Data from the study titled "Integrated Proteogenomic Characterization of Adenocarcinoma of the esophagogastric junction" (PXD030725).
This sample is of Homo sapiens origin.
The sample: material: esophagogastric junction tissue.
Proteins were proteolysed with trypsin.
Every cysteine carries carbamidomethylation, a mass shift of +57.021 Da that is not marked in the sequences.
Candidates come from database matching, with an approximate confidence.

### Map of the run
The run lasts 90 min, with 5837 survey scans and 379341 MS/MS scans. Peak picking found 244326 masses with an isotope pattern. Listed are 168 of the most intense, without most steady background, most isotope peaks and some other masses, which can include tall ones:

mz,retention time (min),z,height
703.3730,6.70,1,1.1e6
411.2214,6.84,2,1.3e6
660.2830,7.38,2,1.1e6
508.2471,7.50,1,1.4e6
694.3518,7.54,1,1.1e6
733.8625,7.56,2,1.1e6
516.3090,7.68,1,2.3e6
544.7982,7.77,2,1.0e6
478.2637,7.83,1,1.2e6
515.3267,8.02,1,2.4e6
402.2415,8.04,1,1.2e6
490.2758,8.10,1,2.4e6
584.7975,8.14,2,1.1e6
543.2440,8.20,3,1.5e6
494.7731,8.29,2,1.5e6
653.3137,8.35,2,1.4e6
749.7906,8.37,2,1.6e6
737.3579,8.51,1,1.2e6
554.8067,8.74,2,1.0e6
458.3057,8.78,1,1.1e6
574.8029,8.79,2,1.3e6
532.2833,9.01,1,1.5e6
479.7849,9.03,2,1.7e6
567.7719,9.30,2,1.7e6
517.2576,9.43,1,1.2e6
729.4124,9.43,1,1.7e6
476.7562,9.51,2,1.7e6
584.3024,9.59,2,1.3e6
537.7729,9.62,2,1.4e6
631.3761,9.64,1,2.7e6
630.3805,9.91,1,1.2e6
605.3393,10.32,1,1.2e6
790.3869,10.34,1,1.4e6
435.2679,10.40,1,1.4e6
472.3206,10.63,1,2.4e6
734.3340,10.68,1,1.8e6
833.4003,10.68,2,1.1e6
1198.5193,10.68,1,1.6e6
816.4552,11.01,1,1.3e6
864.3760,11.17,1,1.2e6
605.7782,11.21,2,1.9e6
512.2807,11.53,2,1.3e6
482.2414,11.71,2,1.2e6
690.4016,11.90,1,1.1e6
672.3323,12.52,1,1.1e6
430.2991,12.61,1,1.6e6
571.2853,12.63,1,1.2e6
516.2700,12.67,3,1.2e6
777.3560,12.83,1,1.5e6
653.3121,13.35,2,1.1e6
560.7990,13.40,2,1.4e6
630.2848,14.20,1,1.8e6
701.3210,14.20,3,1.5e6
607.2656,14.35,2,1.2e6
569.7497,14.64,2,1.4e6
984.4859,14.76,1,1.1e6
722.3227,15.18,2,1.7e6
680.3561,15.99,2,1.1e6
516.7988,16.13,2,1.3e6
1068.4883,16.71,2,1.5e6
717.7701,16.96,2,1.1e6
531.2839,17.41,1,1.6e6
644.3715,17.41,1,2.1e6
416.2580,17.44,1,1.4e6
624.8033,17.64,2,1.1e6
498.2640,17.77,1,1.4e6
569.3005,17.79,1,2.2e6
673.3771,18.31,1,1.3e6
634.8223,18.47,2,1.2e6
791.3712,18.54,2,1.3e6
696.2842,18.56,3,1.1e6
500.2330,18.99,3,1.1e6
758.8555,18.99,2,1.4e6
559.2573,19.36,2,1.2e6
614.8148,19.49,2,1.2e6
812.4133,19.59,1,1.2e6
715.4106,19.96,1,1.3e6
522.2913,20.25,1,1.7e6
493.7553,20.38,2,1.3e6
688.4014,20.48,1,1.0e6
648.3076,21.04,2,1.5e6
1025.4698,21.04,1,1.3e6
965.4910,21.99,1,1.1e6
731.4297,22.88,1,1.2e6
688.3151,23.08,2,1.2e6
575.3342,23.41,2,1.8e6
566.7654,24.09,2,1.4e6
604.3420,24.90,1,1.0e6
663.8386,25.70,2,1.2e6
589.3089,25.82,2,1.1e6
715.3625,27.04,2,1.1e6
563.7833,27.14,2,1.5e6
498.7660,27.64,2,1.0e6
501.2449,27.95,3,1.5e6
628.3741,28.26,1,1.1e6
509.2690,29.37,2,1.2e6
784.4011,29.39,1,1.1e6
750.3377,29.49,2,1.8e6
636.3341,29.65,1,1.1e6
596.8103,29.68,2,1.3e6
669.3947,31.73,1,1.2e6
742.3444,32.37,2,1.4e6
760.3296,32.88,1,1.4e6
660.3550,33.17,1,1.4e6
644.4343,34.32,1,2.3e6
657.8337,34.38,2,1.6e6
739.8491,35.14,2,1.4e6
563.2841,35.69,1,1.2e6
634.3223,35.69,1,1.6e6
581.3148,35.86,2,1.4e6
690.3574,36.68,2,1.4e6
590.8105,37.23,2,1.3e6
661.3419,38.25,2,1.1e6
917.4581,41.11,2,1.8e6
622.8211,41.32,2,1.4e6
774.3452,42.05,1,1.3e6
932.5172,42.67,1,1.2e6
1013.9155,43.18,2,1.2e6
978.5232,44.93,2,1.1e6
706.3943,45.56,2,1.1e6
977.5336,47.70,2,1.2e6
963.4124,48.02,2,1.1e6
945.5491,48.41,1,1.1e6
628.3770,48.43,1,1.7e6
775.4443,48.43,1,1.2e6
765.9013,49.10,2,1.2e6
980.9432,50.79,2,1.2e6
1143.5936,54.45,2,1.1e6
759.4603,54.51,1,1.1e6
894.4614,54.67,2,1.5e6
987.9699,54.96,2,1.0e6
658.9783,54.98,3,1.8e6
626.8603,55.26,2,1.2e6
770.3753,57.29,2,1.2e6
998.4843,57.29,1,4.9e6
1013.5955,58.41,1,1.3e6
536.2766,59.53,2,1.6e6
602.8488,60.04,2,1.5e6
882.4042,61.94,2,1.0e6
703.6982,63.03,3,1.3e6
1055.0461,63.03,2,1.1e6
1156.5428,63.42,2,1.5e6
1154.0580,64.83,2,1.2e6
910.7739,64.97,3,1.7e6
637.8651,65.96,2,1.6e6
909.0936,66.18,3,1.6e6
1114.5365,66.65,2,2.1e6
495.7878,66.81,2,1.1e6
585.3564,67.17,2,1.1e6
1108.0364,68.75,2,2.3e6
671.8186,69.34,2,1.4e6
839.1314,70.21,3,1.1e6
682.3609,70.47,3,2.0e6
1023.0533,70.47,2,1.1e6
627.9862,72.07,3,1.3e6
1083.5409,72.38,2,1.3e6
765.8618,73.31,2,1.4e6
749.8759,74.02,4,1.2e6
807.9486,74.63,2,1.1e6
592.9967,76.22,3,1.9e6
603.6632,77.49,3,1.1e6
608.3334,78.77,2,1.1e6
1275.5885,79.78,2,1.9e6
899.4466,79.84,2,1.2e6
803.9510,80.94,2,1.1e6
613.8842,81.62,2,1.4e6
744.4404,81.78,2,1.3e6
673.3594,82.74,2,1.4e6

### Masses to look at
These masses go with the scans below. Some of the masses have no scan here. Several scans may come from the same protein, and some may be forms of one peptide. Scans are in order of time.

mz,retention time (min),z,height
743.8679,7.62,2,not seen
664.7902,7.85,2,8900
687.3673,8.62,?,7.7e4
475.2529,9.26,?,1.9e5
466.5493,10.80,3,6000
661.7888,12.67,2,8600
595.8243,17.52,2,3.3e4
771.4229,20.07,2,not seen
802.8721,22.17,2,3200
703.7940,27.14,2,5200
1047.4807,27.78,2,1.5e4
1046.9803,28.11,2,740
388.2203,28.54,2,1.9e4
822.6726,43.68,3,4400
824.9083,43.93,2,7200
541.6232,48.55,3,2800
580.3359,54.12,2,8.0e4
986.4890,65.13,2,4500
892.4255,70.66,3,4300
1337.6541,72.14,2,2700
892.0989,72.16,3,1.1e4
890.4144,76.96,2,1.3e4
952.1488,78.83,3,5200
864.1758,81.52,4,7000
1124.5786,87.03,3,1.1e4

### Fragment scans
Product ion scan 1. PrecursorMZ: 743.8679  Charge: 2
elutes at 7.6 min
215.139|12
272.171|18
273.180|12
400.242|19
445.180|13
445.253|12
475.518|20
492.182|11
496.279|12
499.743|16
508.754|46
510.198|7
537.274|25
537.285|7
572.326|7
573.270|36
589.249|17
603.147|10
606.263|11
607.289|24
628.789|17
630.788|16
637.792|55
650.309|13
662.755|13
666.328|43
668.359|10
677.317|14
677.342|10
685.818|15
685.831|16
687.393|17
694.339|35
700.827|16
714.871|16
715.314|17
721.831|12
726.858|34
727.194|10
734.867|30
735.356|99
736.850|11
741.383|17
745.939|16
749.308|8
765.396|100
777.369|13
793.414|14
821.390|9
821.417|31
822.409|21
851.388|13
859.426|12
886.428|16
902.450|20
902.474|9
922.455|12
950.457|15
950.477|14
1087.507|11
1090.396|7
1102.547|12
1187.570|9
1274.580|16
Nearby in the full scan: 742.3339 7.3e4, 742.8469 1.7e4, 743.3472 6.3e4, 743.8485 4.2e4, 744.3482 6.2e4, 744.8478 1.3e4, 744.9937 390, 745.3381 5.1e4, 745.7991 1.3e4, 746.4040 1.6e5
Candidate peptides:
- VLEENHVEHQPR, probability 99%
Fragment assignments:
- 272.171: y2
- 499.743: y8-H2O++
- 508.754: y8++
- 537.285: y4
- 573.270: y9++
- 628.789: y10-H2O++
- 637.792: y10++
- 666.328: y5
- 685.831: y11-NH3++
- 694.339: y11++
- 734.867: precursor-H2O++
- 735.356: precursor-NH3++
- 765.396: y6
- 793.414: a7
- 821.417: b7
- 902.450: y7
- 922.455: a8
- 950.457: b8
- 1087.507: b9
- 1274.580: y10

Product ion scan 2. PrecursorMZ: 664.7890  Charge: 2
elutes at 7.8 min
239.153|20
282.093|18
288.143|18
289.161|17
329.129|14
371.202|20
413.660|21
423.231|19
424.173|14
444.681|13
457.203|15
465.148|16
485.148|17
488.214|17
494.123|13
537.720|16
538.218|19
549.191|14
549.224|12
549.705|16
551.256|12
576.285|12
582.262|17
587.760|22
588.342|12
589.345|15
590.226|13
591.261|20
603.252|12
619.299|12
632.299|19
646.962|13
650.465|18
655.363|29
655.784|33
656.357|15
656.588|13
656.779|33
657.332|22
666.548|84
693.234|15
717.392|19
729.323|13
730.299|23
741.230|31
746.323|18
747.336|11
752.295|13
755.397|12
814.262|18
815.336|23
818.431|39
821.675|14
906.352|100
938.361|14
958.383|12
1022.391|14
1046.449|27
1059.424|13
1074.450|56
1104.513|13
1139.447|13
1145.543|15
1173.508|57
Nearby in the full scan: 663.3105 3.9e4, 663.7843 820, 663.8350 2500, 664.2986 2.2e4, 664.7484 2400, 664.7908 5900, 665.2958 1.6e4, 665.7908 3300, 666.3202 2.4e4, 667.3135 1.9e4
Candidate peptides:
- RVDQCSCPAVH, probability 98%
Fragment assignments:
- 329.129: internal-CPA
- 371.202: b3
- 423.231: y4
- 537.720: b9++
- 538.218: b9++ isotope
- 655.784: precursor-H2O++
- 746.323: b6
- 906.352: b7
- 958.383: y8
- 1046.449: a9
- 1074.450: b9
- 1173.508: b10

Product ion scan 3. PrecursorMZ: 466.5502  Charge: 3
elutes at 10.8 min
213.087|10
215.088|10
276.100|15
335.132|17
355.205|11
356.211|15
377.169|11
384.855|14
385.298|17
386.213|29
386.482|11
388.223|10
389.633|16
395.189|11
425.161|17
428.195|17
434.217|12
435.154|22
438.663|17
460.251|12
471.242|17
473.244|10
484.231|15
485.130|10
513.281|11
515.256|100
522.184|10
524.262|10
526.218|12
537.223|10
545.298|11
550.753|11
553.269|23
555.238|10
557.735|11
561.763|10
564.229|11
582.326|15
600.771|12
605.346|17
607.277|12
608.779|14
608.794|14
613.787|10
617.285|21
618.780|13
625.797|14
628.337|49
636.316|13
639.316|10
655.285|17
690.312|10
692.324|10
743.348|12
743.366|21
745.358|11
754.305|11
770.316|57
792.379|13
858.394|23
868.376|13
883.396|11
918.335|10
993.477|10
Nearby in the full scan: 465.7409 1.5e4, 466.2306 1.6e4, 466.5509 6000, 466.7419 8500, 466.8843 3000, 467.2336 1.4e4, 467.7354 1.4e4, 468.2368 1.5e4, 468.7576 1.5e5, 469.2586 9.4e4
Candidate peptides:
- KGCPPDDIENPR, probability 85%
Fragment assignments:
- 386.213: y3
- 515.256: y4
- 628.337: y5
- 655.285: b6
- 743.366: y6
- 770.316: b7
- 858.394: y7
- 883.396: b8

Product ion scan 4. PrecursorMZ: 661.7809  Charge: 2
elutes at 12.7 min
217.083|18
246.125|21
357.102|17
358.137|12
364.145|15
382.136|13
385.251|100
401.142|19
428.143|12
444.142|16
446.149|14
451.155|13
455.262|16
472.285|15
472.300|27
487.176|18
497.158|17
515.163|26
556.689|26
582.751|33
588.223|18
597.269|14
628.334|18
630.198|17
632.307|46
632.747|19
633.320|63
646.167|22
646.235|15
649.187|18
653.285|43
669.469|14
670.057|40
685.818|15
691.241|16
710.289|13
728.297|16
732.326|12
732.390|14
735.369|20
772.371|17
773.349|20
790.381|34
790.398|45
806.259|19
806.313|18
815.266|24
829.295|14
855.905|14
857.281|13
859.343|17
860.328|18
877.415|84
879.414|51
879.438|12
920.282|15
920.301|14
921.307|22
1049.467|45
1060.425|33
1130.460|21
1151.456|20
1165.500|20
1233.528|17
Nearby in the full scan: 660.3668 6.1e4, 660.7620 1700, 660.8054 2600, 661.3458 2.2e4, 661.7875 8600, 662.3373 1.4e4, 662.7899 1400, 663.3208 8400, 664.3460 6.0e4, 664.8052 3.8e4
Candidate peptides:
- ASDGDSGTCSPLR, probability 99%
Fragment assignments:
- 385.251: y3
- 428.143: b5-H2O
- 446.149: b5
- 455.262: y4-NH3
- 472.285: y4
- 515.163: b6-H2O
- 582.751: y11++
- 632.307: y5
- 653.285: precursor-NH3++
- 691.241: b8
- 772.371: y7-H2O
- 773.349: y7-NH3
- 790.381: y7
- 877.415: y8
- 920.301: b10-H2O
- 1049.467: y10
- 1130.460: b12-H2O
- 1233.528: y12-H2O

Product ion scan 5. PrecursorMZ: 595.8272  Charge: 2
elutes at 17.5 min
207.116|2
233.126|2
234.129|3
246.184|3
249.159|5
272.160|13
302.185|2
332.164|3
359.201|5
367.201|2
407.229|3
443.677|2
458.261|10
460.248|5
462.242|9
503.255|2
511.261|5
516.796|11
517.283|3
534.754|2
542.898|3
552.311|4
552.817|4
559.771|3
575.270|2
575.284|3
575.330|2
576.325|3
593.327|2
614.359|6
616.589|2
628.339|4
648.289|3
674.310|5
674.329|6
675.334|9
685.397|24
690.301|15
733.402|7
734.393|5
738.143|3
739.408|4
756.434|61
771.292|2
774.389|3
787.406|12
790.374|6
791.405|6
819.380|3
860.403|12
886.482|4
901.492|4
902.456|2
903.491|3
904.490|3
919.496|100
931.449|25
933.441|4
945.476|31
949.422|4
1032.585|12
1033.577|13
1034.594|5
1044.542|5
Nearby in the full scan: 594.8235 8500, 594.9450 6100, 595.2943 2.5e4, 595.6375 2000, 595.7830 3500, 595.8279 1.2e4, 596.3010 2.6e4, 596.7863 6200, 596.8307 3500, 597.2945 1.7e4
Candidate peptides:
- SAIYAARPDVK, probability 99%
Fragment assignments:
- 246.184: y2
- 272.160: b3
- 367.201: b7++
- 458.261: y4
- 460.248: y8++
- 462.242: internal-YAAR
- 516.796: y9++
- 552.311: y10++
- 552.817: y10++ isotope
- 614.359: y5
- 685.397: y6
- 733.402: b7
- 739.408: y7-NH3
- 756.434: y7
- 901.492: y8-H2O
- 902.456: y8-NH3
- 919.496: y8
- 945.476: b9
- 1032.585: y9
- 1044.542: b10

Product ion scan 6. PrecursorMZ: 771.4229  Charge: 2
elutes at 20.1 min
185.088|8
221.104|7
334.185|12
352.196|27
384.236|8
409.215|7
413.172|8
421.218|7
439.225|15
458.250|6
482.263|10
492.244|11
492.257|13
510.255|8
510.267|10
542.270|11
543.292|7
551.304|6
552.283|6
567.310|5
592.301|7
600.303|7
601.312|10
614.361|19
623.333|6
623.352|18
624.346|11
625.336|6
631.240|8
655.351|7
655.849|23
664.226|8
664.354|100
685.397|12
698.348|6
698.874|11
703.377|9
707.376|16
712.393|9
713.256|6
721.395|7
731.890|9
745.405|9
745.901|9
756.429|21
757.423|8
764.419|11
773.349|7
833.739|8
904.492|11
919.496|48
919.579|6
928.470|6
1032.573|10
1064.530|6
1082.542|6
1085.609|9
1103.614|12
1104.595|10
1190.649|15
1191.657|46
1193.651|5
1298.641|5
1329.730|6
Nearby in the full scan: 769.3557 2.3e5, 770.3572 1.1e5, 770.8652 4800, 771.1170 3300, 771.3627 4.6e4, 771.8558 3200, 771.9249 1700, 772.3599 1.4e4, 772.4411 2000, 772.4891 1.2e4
Relative to scan 5, the neutral mass is about 351.19 Da heavier. The peaks in common include that scan's y5, y6, y7, y8 and y9. Moved by the same mass: that scan's b3 to 623.352 (b6 here).
Candidate peptides:
- TLHSAIYAARPDVK, probability 98%
Fragment assignments:
- 334.185: b3-H2O
- 352.196: b3
- 409.215: internal-LHSA
- 421.218: b4-H2O
- 439.225: b4
- 492.257: b5-H2O
- 510.267: b5
- 614.361: y5
- 623.352: b6
- 655.351: y12-H2O++
- 655.849: y12-NH3++
- 664.354: y12++
- 685.397: y6
- 712.393: y13-NH3++
- 756.429: y7
- 919.496: y8
- 1032.573: y9
- 1085.609: y10-H2O
- 1103.614: y10
- 1190.649: y11

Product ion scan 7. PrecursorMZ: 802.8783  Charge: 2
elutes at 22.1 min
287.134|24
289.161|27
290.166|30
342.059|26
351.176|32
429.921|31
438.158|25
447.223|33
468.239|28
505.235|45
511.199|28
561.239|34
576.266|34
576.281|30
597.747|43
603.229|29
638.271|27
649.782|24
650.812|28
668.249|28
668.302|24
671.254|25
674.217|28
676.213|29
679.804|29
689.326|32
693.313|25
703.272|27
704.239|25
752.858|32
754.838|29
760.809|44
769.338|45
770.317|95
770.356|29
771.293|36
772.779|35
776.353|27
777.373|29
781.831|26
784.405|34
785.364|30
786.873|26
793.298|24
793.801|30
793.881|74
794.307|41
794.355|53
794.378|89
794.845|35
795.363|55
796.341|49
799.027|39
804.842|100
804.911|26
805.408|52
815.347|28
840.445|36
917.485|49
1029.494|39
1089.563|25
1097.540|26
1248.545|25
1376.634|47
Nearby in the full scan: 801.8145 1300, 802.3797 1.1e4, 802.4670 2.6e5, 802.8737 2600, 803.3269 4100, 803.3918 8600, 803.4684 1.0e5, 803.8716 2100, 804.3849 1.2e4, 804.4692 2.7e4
Candidate peptides:
- TQGTEGDLNLEQGSR, probability 60%
Fragment assignments:
- 287.134: b3
- 447.223: y4
- 576.281: y5
- 650.812: y12-H2O++
- 671.254: b7-H2O
- 679.804: y13-NH3++
- 793.881: precursor-H2O++
- 794.355: precursor-NH3++
- 794.378: precursor-H2O++ isotope
- 1029.494: b10

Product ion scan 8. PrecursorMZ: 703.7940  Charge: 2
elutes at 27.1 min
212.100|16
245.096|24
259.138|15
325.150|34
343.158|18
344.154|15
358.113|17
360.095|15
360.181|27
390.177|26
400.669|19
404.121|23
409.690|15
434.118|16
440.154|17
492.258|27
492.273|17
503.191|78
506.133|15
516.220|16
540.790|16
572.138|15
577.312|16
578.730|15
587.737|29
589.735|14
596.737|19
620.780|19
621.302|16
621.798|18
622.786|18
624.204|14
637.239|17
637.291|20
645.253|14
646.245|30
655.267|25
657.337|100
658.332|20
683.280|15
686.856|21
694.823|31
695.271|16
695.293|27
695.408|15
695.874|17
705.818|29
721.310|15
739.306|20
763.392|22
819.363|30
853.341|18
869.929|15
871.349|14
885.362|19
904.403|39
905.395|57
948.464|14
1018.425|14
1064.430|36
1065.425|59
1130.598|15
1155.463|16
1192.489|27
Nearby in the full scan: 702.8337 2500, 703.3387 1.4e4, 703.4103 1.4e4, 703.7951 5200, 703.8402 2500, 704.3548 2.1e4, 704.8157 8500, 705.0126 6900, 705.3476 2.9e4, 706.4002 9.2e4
Candidate peptides:
- VDQCSCPAVHSF, probability 80%
Fragment assignments:
- 325.150: b3-H2O
- 343.158: b3
- 390.177: y3
- 404.121: internal-DQC
- 492.258: internal-PAVHS
- 503.191: b4
- 587.737: y10-H2O++
- 645.253: y11-H2O++
- 657.337: y6
- 695.271: precursor-NH3++
- 904.403: y8
- 1064.430: y9
- 1192.489: y10

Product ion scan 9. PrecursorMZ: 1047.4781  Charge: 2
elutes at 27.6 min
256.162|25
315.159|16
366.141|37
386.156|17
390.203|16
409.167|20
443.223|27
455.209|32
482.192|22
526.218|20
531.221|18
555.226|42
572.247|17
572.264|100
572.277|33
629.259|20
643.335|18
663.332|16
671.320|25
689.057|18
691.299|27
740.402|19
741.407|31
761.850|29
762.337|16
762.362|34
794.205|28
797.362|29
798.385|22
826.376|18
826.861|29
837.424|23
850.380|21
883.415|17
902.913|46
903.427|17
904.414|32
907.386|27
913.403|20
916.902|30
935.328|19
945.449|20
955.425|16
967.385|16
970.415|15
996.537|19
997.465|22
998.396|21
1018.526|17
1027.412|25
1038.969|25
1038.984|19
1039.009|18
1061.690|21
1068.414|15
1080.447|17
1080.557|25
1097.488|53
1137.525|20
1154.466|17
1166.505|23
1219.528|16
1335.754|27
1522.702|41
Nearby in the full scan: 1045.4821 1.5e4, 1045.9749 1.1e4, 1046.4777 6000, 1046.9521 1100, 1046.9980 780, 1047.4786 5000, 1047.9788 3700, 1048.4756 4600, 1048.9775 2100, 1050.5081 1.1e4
Candidate peptides:
- SVQQEPQN[+0.9840]GGAPCPPLEER, probability 40%
Fragment assignments:
- 443.223: b4
- 572.264: b5
- 643.335: y5
- 740.402: y6
- 761.850: y14++
- 826.376: y15++
- 883.415: y7-NH3
- 997.465: y8
- 1038.969: precursor-NH3++
- 1080.447: b11-NH3
- 1097.488: b11
- 1522.702: y14

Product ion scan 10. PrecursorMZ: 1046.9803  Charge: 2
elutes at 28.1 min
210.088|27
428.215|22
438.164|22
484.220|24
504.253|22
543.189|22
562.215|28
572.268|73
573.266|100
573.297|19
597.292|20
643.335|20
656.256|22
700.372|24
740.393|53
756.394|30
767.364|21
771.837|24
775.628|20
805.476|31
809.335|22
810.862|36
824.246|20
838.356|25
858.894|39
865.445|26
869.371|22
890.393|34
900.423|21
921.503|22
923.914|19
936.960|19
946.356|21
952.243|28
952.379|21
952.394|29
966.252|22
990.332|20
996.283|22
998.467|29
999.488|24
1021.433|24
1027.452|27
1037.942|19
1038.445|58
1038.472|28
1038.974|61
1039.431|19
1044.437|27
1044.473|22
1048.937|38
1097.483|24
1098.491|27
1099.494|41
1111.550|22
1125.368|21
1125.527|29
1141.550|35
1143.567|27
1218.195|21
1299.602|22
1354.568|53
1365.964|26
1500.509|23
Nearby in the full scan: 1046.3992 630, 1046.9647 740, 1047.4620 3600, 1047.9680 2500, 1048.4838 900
Candidate peptides:
- SVQQEPQNGGAPCPPLEER, probability 90%
Fragment assignments:
- 572.268: b5
- 643.335: y5
- 740.393: y6
- 900.423: y7
- 1038.472: precursor-NH3++
- 1038.974: precursor-NH3++ isotope
- 1125.527: y10

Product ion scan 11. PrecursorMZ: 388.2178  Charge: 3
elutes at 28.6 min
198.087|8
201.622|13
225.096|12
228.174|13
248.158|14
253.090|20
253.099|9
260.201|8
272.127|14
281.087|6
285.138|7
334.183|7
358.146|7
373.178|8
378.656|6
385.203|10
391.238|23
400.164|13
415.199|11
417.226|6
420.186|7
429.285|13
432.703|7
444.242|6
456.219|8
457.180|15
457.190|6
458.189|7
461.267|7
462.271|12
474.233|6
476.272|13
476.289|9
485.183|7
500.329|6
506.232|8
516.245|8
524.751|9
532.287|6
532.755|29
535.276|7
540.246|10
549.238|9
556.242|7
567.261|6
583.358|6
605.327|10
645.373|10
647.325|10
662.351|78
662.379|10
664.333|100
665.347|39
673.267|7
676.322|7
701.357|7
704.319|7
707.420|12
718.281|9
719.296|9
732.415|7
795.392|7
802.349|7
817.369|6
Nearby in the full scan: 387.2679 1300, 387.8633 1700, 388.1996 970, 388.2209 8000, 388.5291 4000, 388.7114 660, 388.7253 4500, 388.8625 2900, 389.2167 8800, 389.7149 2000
Candidate peptides: none found

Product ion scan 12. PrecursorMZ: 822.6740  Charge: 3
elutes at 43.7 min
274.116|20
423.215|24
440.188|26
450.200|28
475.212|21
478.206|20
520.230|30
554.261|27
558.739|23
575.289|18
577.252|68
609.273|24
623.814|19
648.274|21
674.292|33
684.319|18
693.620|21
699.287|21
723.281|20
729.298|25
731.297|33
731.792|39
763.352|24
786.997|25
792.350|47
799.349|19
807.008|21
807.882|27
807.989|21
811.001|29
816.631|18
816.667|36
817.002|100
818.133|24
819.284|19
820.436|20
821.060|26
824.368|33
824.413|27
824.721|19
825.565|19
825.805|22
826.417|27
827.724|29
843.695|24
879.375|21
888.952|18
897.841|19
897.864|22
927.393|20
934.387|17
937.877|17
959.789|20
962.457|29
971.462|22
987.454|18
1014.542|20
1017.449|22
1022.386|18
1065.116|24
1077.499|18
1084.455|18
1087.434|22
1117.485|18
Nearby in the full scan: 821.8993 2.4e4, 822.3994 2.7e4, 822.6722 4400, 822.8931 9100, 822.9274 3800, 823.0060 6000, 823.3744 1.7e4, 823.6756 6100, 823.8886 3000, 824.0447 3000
Candidate peptides:
- [-17.0265]-QATSPHWSTHTEDAGYCMEFK, probability 90%
Fragment assignments:
- 423.215: y3
- 450.200: b5-H2O
- 554.261: y4
- 558.739: b10++
- 609.273: b11++
- 731.297: b13++
- 731.792: b13++ isotope
- 816.667: precursor-H2O+++
- 817.002: precursor-NH3+++
- 934.387: y7
- 1022.386: b18++

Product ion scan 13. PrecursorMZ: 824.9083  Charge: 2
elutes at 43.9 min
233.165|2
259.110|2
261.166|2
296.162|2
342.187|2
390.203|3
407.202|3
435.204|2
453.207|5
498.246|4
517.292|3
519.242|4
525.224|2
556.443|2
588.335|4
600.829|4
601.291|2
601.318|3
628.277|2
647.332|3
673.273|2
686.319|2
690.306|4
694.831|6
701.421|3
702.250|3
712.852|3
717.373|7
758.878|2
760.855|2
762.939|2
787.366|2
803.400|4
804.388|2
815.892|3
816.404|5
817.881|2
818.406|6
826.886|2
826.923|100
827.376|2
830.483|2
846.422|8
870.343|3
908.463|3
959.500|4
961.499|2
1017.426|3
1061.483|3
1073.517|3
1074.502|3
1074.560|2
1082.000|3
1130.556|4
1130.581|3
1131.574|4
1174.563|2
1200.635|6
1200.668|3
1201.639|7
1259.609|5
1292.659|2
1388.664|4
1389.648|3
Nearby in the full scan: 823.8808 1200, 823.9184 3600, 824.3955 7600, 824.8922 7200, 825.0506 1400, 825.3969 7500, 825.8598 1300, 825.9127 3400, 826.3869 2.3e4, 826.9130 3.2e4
Candidate peptides:
- FLEEGNLEEAEIQK, probability 99%
Fragment assignments:
- 233.165: a2
- 390.203: b3
- 517.292: y4
- 519.242: b4
- 588.335: y5
- 673.273: b6-NH3
- 686.319: y12-NH3++
- 690.306: b6
- 694.831: y12++
- 717.373: y6
- 803.400: b7
- 815.892: precursor-H2O++
- 816.404: precursor-NH3++
- 846.422: y7
- 959.500: y8
- 1061.483: b9
- 1130.581: y10
- 1259.609: y11
- 1388.664: y12

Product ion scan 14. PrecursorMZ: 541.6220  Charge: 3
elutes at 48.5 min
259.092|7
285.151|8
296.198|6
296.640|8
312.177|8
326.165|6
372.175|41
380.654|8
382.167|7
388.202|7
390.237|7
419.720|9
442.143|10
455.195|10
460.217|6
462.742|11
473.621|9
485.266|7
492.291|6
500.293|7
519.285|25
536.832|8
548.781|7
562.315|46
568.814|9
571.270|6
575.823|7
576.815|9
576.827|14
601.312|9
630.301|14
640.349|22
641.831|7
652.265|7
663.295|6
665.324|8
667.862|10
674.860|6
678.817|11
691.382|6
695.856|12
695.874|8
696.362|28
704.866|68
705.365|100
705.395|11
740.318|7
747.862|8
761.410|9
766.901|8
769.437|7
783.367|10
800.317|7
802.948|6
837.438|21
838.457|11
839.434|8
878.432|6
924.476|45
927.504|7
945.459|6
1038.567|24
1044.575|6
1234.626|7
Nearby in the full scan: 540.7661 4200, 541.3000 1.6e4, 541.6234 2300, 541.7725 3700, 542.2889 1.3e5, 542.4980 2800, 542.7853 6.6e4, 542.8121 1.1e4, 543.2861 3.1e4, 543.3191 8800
Candidate peptides:
- TIEEIISFQHLHR, probability 99%
Fragment assignments:
- 312.177: y2
- 326.165: b3-H2O
- 372.175: internal-IEE
- 462.742: y7++
- 519.285: y8++
- 562.315: y4
- 575.823: y9++
- 640.349: y10++
- 695.874: y11-H2O++
- 696.362: y11-NH3++
- 704.866: y11++
- 705.365: y11++ isotope
- 761.410: y12++
- 837.438: y6
- 924.476: y7

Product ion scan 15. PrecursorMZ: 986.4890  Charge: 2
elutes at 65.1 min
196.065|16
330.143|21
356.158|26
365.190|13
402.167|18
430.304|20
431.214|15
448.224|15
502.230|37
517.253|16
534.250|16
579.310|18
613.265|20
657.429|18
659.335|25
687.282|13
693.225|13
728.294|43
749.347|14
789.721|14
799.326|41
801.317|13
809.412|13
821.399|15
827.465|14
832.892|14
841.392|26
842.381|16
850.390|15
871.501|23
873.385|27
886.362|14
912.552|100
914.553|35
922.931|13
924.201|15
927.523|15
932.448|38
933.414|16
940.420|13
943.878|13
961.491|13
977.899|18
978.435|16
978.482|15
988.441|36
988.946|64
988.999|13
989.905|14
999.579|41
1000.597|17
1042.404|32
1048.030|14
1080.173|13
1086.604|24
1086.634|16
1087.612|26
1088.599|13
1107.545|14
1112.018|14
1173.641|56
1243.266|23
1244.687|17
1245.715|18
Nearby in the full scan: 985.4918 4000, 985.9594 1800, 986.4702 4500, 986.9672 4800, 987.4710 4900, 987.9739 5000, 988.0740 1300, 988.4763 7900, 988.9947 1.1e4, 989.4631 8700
Candidate peptides:
- [-17.0265]-QLMEQDASSSPSAQVIGLK, probability 99%
Fragment assignments:
- 356.158: b3
- 430.304: y4
- 502.230: internal-LMEQ
- 613.265: b5
- 657.429: y6
- 728.294: b6
- 799.326: b7
- 886.362: b8
- 912.552: y9
- 999.579: y10
- 1042.404: b10-H2O
- 1086.604: y11
- 1087.612: y11 isotope
- 1173.641: y12
- 1244.687: y13

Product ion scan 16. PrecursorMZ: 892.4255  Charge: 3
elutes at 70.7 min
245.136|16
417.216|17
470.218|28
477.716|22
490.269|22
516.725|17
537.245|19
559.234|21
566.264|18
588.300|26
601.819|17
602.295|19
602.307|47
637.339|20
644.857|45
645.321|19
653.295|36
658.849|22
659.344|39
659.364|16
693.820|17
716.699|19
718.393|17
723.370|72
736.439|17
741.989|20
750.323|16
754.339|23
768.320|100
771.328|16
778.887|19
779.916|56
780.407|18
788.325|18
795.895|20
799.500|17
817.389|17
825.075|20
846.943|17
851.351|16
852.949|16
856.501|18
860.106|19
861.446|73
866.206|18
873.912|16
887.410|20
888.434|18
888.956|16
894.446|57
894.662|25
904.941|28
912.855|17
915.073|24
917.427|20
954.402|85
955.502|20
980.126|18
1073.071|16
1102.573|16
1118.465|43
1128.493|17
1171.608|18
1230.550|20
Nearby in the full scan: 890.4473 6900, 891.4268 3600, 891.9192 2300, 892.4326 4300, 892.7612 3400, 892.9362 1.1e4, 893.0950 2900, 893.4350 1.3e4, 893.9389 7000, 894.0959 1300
Candidate peptides:
- NIITHAPNLDNIELYWN[+0.9840]SYNNR, probability 90%
Fragment assignments:
- 559.234: y8++
- 566.264: y4
- 602.307: b11++
- 653.295: y5
- 658.849: b12++
- 723.370: b13++
- 750.323: y6-H2O
- 768.320: y6
- 779.916: b14++
- 861.446: b8
- 954.402: y7
- 1230.550: y9

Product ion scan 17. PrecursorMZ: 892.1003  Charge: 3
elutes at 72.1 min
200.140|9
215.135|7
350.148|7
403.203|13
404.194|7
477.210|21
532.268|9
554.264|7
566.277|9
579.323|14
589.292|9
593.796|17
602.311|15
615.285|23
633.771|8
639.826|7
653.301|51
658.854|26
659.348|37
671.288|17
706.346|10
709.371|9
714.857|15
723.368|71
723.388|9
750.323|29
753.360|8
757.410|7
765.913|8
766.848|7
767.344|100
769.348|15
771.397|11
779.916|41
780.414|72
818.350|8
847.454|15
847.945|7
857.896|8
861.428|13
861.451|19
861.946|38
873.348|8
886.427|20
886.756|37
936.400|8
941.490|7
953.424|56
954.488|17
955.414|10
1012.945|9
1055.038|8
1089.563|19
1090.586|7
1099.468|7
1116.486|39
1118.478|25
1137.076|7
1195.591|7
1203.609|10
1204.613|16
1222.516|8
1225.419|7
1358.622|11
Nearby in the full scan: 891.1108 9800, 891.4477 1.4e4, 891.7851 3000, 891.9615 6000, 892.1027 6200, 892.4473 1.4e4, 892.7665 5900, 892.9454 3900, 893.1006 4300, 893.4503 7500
Against scan 16, the neutral mass is about 0.98 Da lighter. Recurring here: that scan's b8, b11++, b12++, b13++, b14++, y4 and y5. Shifted by that mass: that scan's y6 to 767.344, y7 to 953.424.
Candidate peptides:
- NIITHAPNLDNIELYWNSYNNR, probability 99%
Fragment assignments:
- 200.140: a2
- 350.148: internal-YW
- 403.203: y3
- 477.210: y7++
- 566.277: y4
- 579.323: b5
- 593.796: b11-NH3++
- 602.311: b11++
- 615.285: y9++
- 653.301: y5
- 658.854: b12++
- 671.288: y10-NH3++
- 714.857: b13-NH3++
- 723.368: b13++
- 750.323: y6-NH3
- 767.344: y6
- 771.397: b14-NH3++
- 779.916: b14++
- 780.414: b14++ isotope
- 861.451: b8
- 886.427: precursor-NH3+++
- 886.756: precursor-NH3+++ isotope
- 936.400: y7-NH3
- 953.424: y7
- 954.488: b16++
- 1055.038: b18++
- 1089.563: b10
- 1099.468: y8-NH3
- 1116.486: y8
- 1203.609: b11
- 1358.622: y10

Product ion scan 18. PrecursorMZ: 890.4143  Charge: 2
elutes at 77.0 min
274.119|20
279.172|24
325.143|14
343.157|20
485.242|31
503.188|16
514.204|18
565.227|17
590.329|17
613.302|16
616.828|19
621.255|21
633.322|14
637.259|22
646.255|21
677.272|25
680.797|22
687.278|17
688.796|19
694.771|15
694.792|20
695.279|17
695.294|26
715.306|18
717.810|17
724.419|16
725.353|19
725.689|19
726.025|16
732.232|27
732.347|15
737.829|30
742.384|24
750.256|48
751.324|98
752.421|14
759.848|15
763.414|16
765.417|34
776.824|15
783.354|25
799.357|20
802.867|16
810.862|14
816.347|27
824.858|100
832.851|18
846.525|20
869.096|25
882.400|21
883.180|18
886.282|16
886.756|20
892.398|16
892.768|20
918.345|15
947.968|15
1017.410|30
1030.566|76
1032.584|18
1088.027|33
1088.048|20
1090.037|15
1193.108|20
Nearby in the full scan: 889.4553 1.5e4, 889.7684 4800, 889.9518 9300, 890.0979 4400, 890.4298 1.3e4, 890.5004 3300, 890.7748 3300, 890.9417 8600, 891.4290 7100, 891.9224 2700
Candidate peptides:
- VDQCSCPAVHSFIFI, probability 99%
Fragment assignments:
- 279.172: y2
- 343.157: b3
- 503.188: b4
- 621.255: b11++
- 694.792: b12++
- 695.294: b12++ isotope
- 732.232: b6-H2O
- 750.256: b6
- 751.324: b13++
- 763.414: y6
- 783.354: y13++
- 816.347: b14-NH3++
- 824.858: b14++
- 918.345: b8
- 1017.410: b9
- 1030.566: y9

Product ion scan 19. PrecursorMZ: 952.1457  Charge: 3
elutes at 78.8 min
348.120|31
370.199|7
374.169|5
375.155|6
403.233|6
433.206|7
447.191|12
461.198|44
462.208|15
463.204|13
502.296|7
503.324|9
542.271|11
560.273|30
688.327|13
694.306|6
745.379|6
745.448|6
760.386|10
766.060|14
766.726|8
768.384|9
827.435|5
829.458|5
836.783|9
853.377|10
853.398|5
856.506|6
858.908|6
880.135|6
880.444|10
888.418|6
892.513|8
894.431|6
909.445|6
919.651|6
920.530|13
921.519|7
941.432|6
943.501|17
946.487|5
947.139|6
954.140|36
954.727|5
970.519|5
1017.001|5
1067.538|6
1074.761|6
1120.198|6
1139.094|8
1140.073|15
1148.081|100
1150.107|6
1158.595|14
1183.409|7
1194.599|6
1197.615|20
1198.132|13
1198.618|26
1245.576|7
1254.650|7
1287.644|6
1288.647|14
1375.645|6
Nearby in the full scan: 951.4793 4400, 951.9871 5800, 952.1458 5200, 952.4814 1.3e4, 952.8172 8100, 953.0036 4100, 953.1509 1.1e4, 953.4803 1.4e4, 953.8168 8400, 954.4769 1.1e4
Candidate peptides:
- SMEIVPIGTTHVTLPVFGDHFEWNK, probability 90%
Fragment assignments:
- 348.120: b3
- 461.198: b4
- 542.271: b5-H2O
- 560.273: b5
- 688.327: y11++
- 827.435: b8
- 829.458: b16-H2O++
- 946.487: precursor-NH3+++
- 1139.094: y20-H2O++
- 1140.073: b21++
- 1148.081: y20++
- 1197.615: y21++
- 1288.647: b23-H2O++
- 1375.645: y11

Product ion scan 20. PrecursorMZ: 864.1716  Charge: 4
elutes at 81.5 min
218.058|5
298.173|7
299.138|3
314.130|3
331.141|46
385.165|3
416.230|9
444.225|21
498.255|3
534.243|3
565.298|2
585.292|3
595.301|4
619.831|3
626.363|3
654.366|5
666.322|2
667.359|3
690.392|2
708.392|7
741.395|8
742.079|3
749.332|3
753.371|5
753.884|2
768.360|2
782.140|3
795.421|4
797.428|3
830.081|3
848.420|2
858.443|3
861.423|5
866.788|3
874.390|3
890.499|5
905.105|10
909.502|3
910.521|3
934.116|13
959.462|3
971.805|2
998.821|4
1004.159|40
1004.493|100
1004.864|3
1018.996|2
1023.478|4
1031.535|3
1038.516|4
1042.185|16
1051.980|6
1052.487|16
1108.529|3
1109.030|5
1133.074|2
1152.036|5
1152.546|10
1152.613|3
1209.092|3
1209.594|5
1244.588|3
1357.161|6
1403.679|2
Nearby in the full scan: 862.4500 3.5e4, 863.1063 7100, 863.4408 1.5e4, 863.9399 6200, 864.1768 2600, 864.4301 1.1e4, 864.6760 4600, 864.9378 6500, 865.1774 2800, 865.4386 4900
Candidate peptides:
- CGLLPISPEALSLGEVAYHDYHGILVDEEEK, probability 99%
Fragment assignments:
- 218.058: b2
- 298.173: internal-PIS
- 331.141: b3
- 416.230: a4
- 444.225: b4
- 498.255: internal-PEALS
- 534.243: y4
- 654.366: b6
- 666.322: y11++
- 741.395: b7
- 768.360: y20+++
- 861.423: y7
- 905.105: y24+++
- 934.116: y25+++
- 971.805: y26+++
- 1004.159: y27+++
- 1004.493: y27+++ isotope
- 1023.478: y17++
- 1031.535: y9
- 1038.516: b10
- 1051.980: y18++
- 1108.529: y19++
- 1109.030: y19++ isotope
- 1152.036: y20++
- 1152.546: y20++ isotope
- 1357.161: y24++

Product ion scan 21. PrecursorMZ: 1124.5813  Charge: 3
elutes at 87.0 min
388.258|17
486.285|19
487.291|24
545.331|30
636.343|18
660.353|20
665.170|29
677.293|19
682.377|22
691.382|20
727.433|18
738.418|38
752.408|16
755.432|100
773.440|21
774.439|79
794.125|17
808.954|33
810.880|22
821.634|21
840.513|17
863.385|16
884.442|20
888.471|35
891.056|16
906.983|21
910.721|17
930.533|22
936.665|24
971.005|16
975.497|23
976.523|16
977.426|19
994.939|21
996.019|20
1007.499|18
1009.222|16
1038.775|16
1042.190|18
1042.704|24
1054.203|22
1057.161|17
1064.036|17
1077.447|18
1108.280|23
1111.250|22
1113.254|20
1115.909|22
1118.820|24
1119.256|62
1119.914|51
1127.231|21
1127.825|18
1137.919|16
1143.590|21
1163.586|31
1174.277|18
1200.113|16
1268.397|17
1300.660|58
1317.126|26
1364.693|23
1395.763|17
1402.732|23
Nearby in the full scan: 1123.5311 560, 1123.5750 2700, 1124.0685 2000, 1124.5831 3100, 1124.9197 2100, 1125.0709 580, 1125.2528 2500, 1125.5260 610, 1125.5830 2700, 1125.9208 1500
Candidate peptides:
- LTGLTSSIPEMILGHLFSQEELSGNSELIQK, probability 60%
Fragment assignments:
- 388.258: y3
- 486.285: b5
- 660.353: b7
- 755.432: b8-H2O
- 773.440: b8
- 888.471: y8
- 971.005: y17-H2O++
- 975.497: y9
- 1395.763: b14-H2O

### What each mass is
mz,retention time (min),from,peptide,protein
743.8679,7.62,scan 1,VLEENHVEHQPR,OSBPL3
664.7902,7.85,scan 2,RVDQCSCPAVH,SBSPON
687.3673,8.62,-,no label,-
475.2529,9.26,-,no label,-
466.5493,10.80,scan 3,KGCPPDDIENPR,ITGB1
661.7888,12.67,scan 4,ASDGDSGTCSPLR,ADD1
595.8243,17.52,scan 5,SAIYAARPDVK,ADD1
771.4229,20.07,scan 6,TLHSAIYAARPDVK,ADD1
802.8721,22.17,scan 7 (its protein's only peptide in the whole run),TQGTEGDLNLEQGSR (uncertain),"PALM3, if the peptide is right (rests on one peptide)"
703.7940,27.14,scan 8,VDQCSCPAVHSF (uncertain),"SBSPON, if the peptide is right"
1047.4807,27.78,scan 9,SVQQEPQN[+0.9840]GGAPCPPLEER (only a guess),"SBSPON, if the peptide is right"
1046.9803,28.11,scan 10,SVQQEPQNGGAPCPPLEER,SBSPON
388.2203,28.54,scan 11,no label,-
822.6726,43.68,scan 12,[-17.0265]-QATSPHWSTHTEDAGYCMEFK,SBSPON
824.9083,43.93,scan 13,FLEEGNLEEAEIQK,OSBPL3
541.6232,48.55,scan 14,TIEEIISFQHLHR,LRRC8A
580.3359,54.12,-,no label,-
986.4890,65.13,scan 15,[-17.0265]-QLMEQDASSSPSAQVIGLK,OSBPL3
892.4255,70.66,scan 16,NIITHAPNLDNIELYWN[+0.9840]SYNNR,NDRG2
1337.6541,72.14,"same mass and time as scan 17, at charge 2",NIITHAPNLDNIELYWNSYNNR,NDRG2
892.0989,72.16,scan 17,NIITHAPNLDNIELYWNSYNNR,NDRG2
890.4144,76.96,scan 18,VDQCSCPAVHSFIFI,SBSPON
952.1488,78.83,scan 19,SMEIVPIGTTHVTLPVFGDHFEWNK,OSBPL3
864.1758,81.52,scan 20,CGLLPISPEALSLGEVAYHDYHGILVDEEEK,ADD1
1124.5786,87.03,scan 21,LTGLTSSIPEMILGHLFSQEELSGNSELIQK (uncertain),"NDRG2, if the peptide is right"

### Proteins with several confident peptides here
- Scans 1, 13, 15 and 19: 4 peptides of Oxysterol-binding protein-related protein 3 (OSBPL3, Q9H4L5). These scans cover residues 363-381, 661-685, 816-829 and 842-853 of its 887 residues.
- Scans 2, 10, 12 and 18: 4 peptides of Somatomedin-B and thrombospondin type-1 domain-containing protein (SBSPON, Q8IVN8). These scans cover residues 100-118, 153-173 and 249-264 of its 264 residues. Scans 8 and 9 may belong here too.
- Scans 4, 5, 6 and 20: 4 peptides of Alpha-adducin (ADD1, P35611). These scans cover residues 222-235, 253-283 and 422-434 of its 737 residues.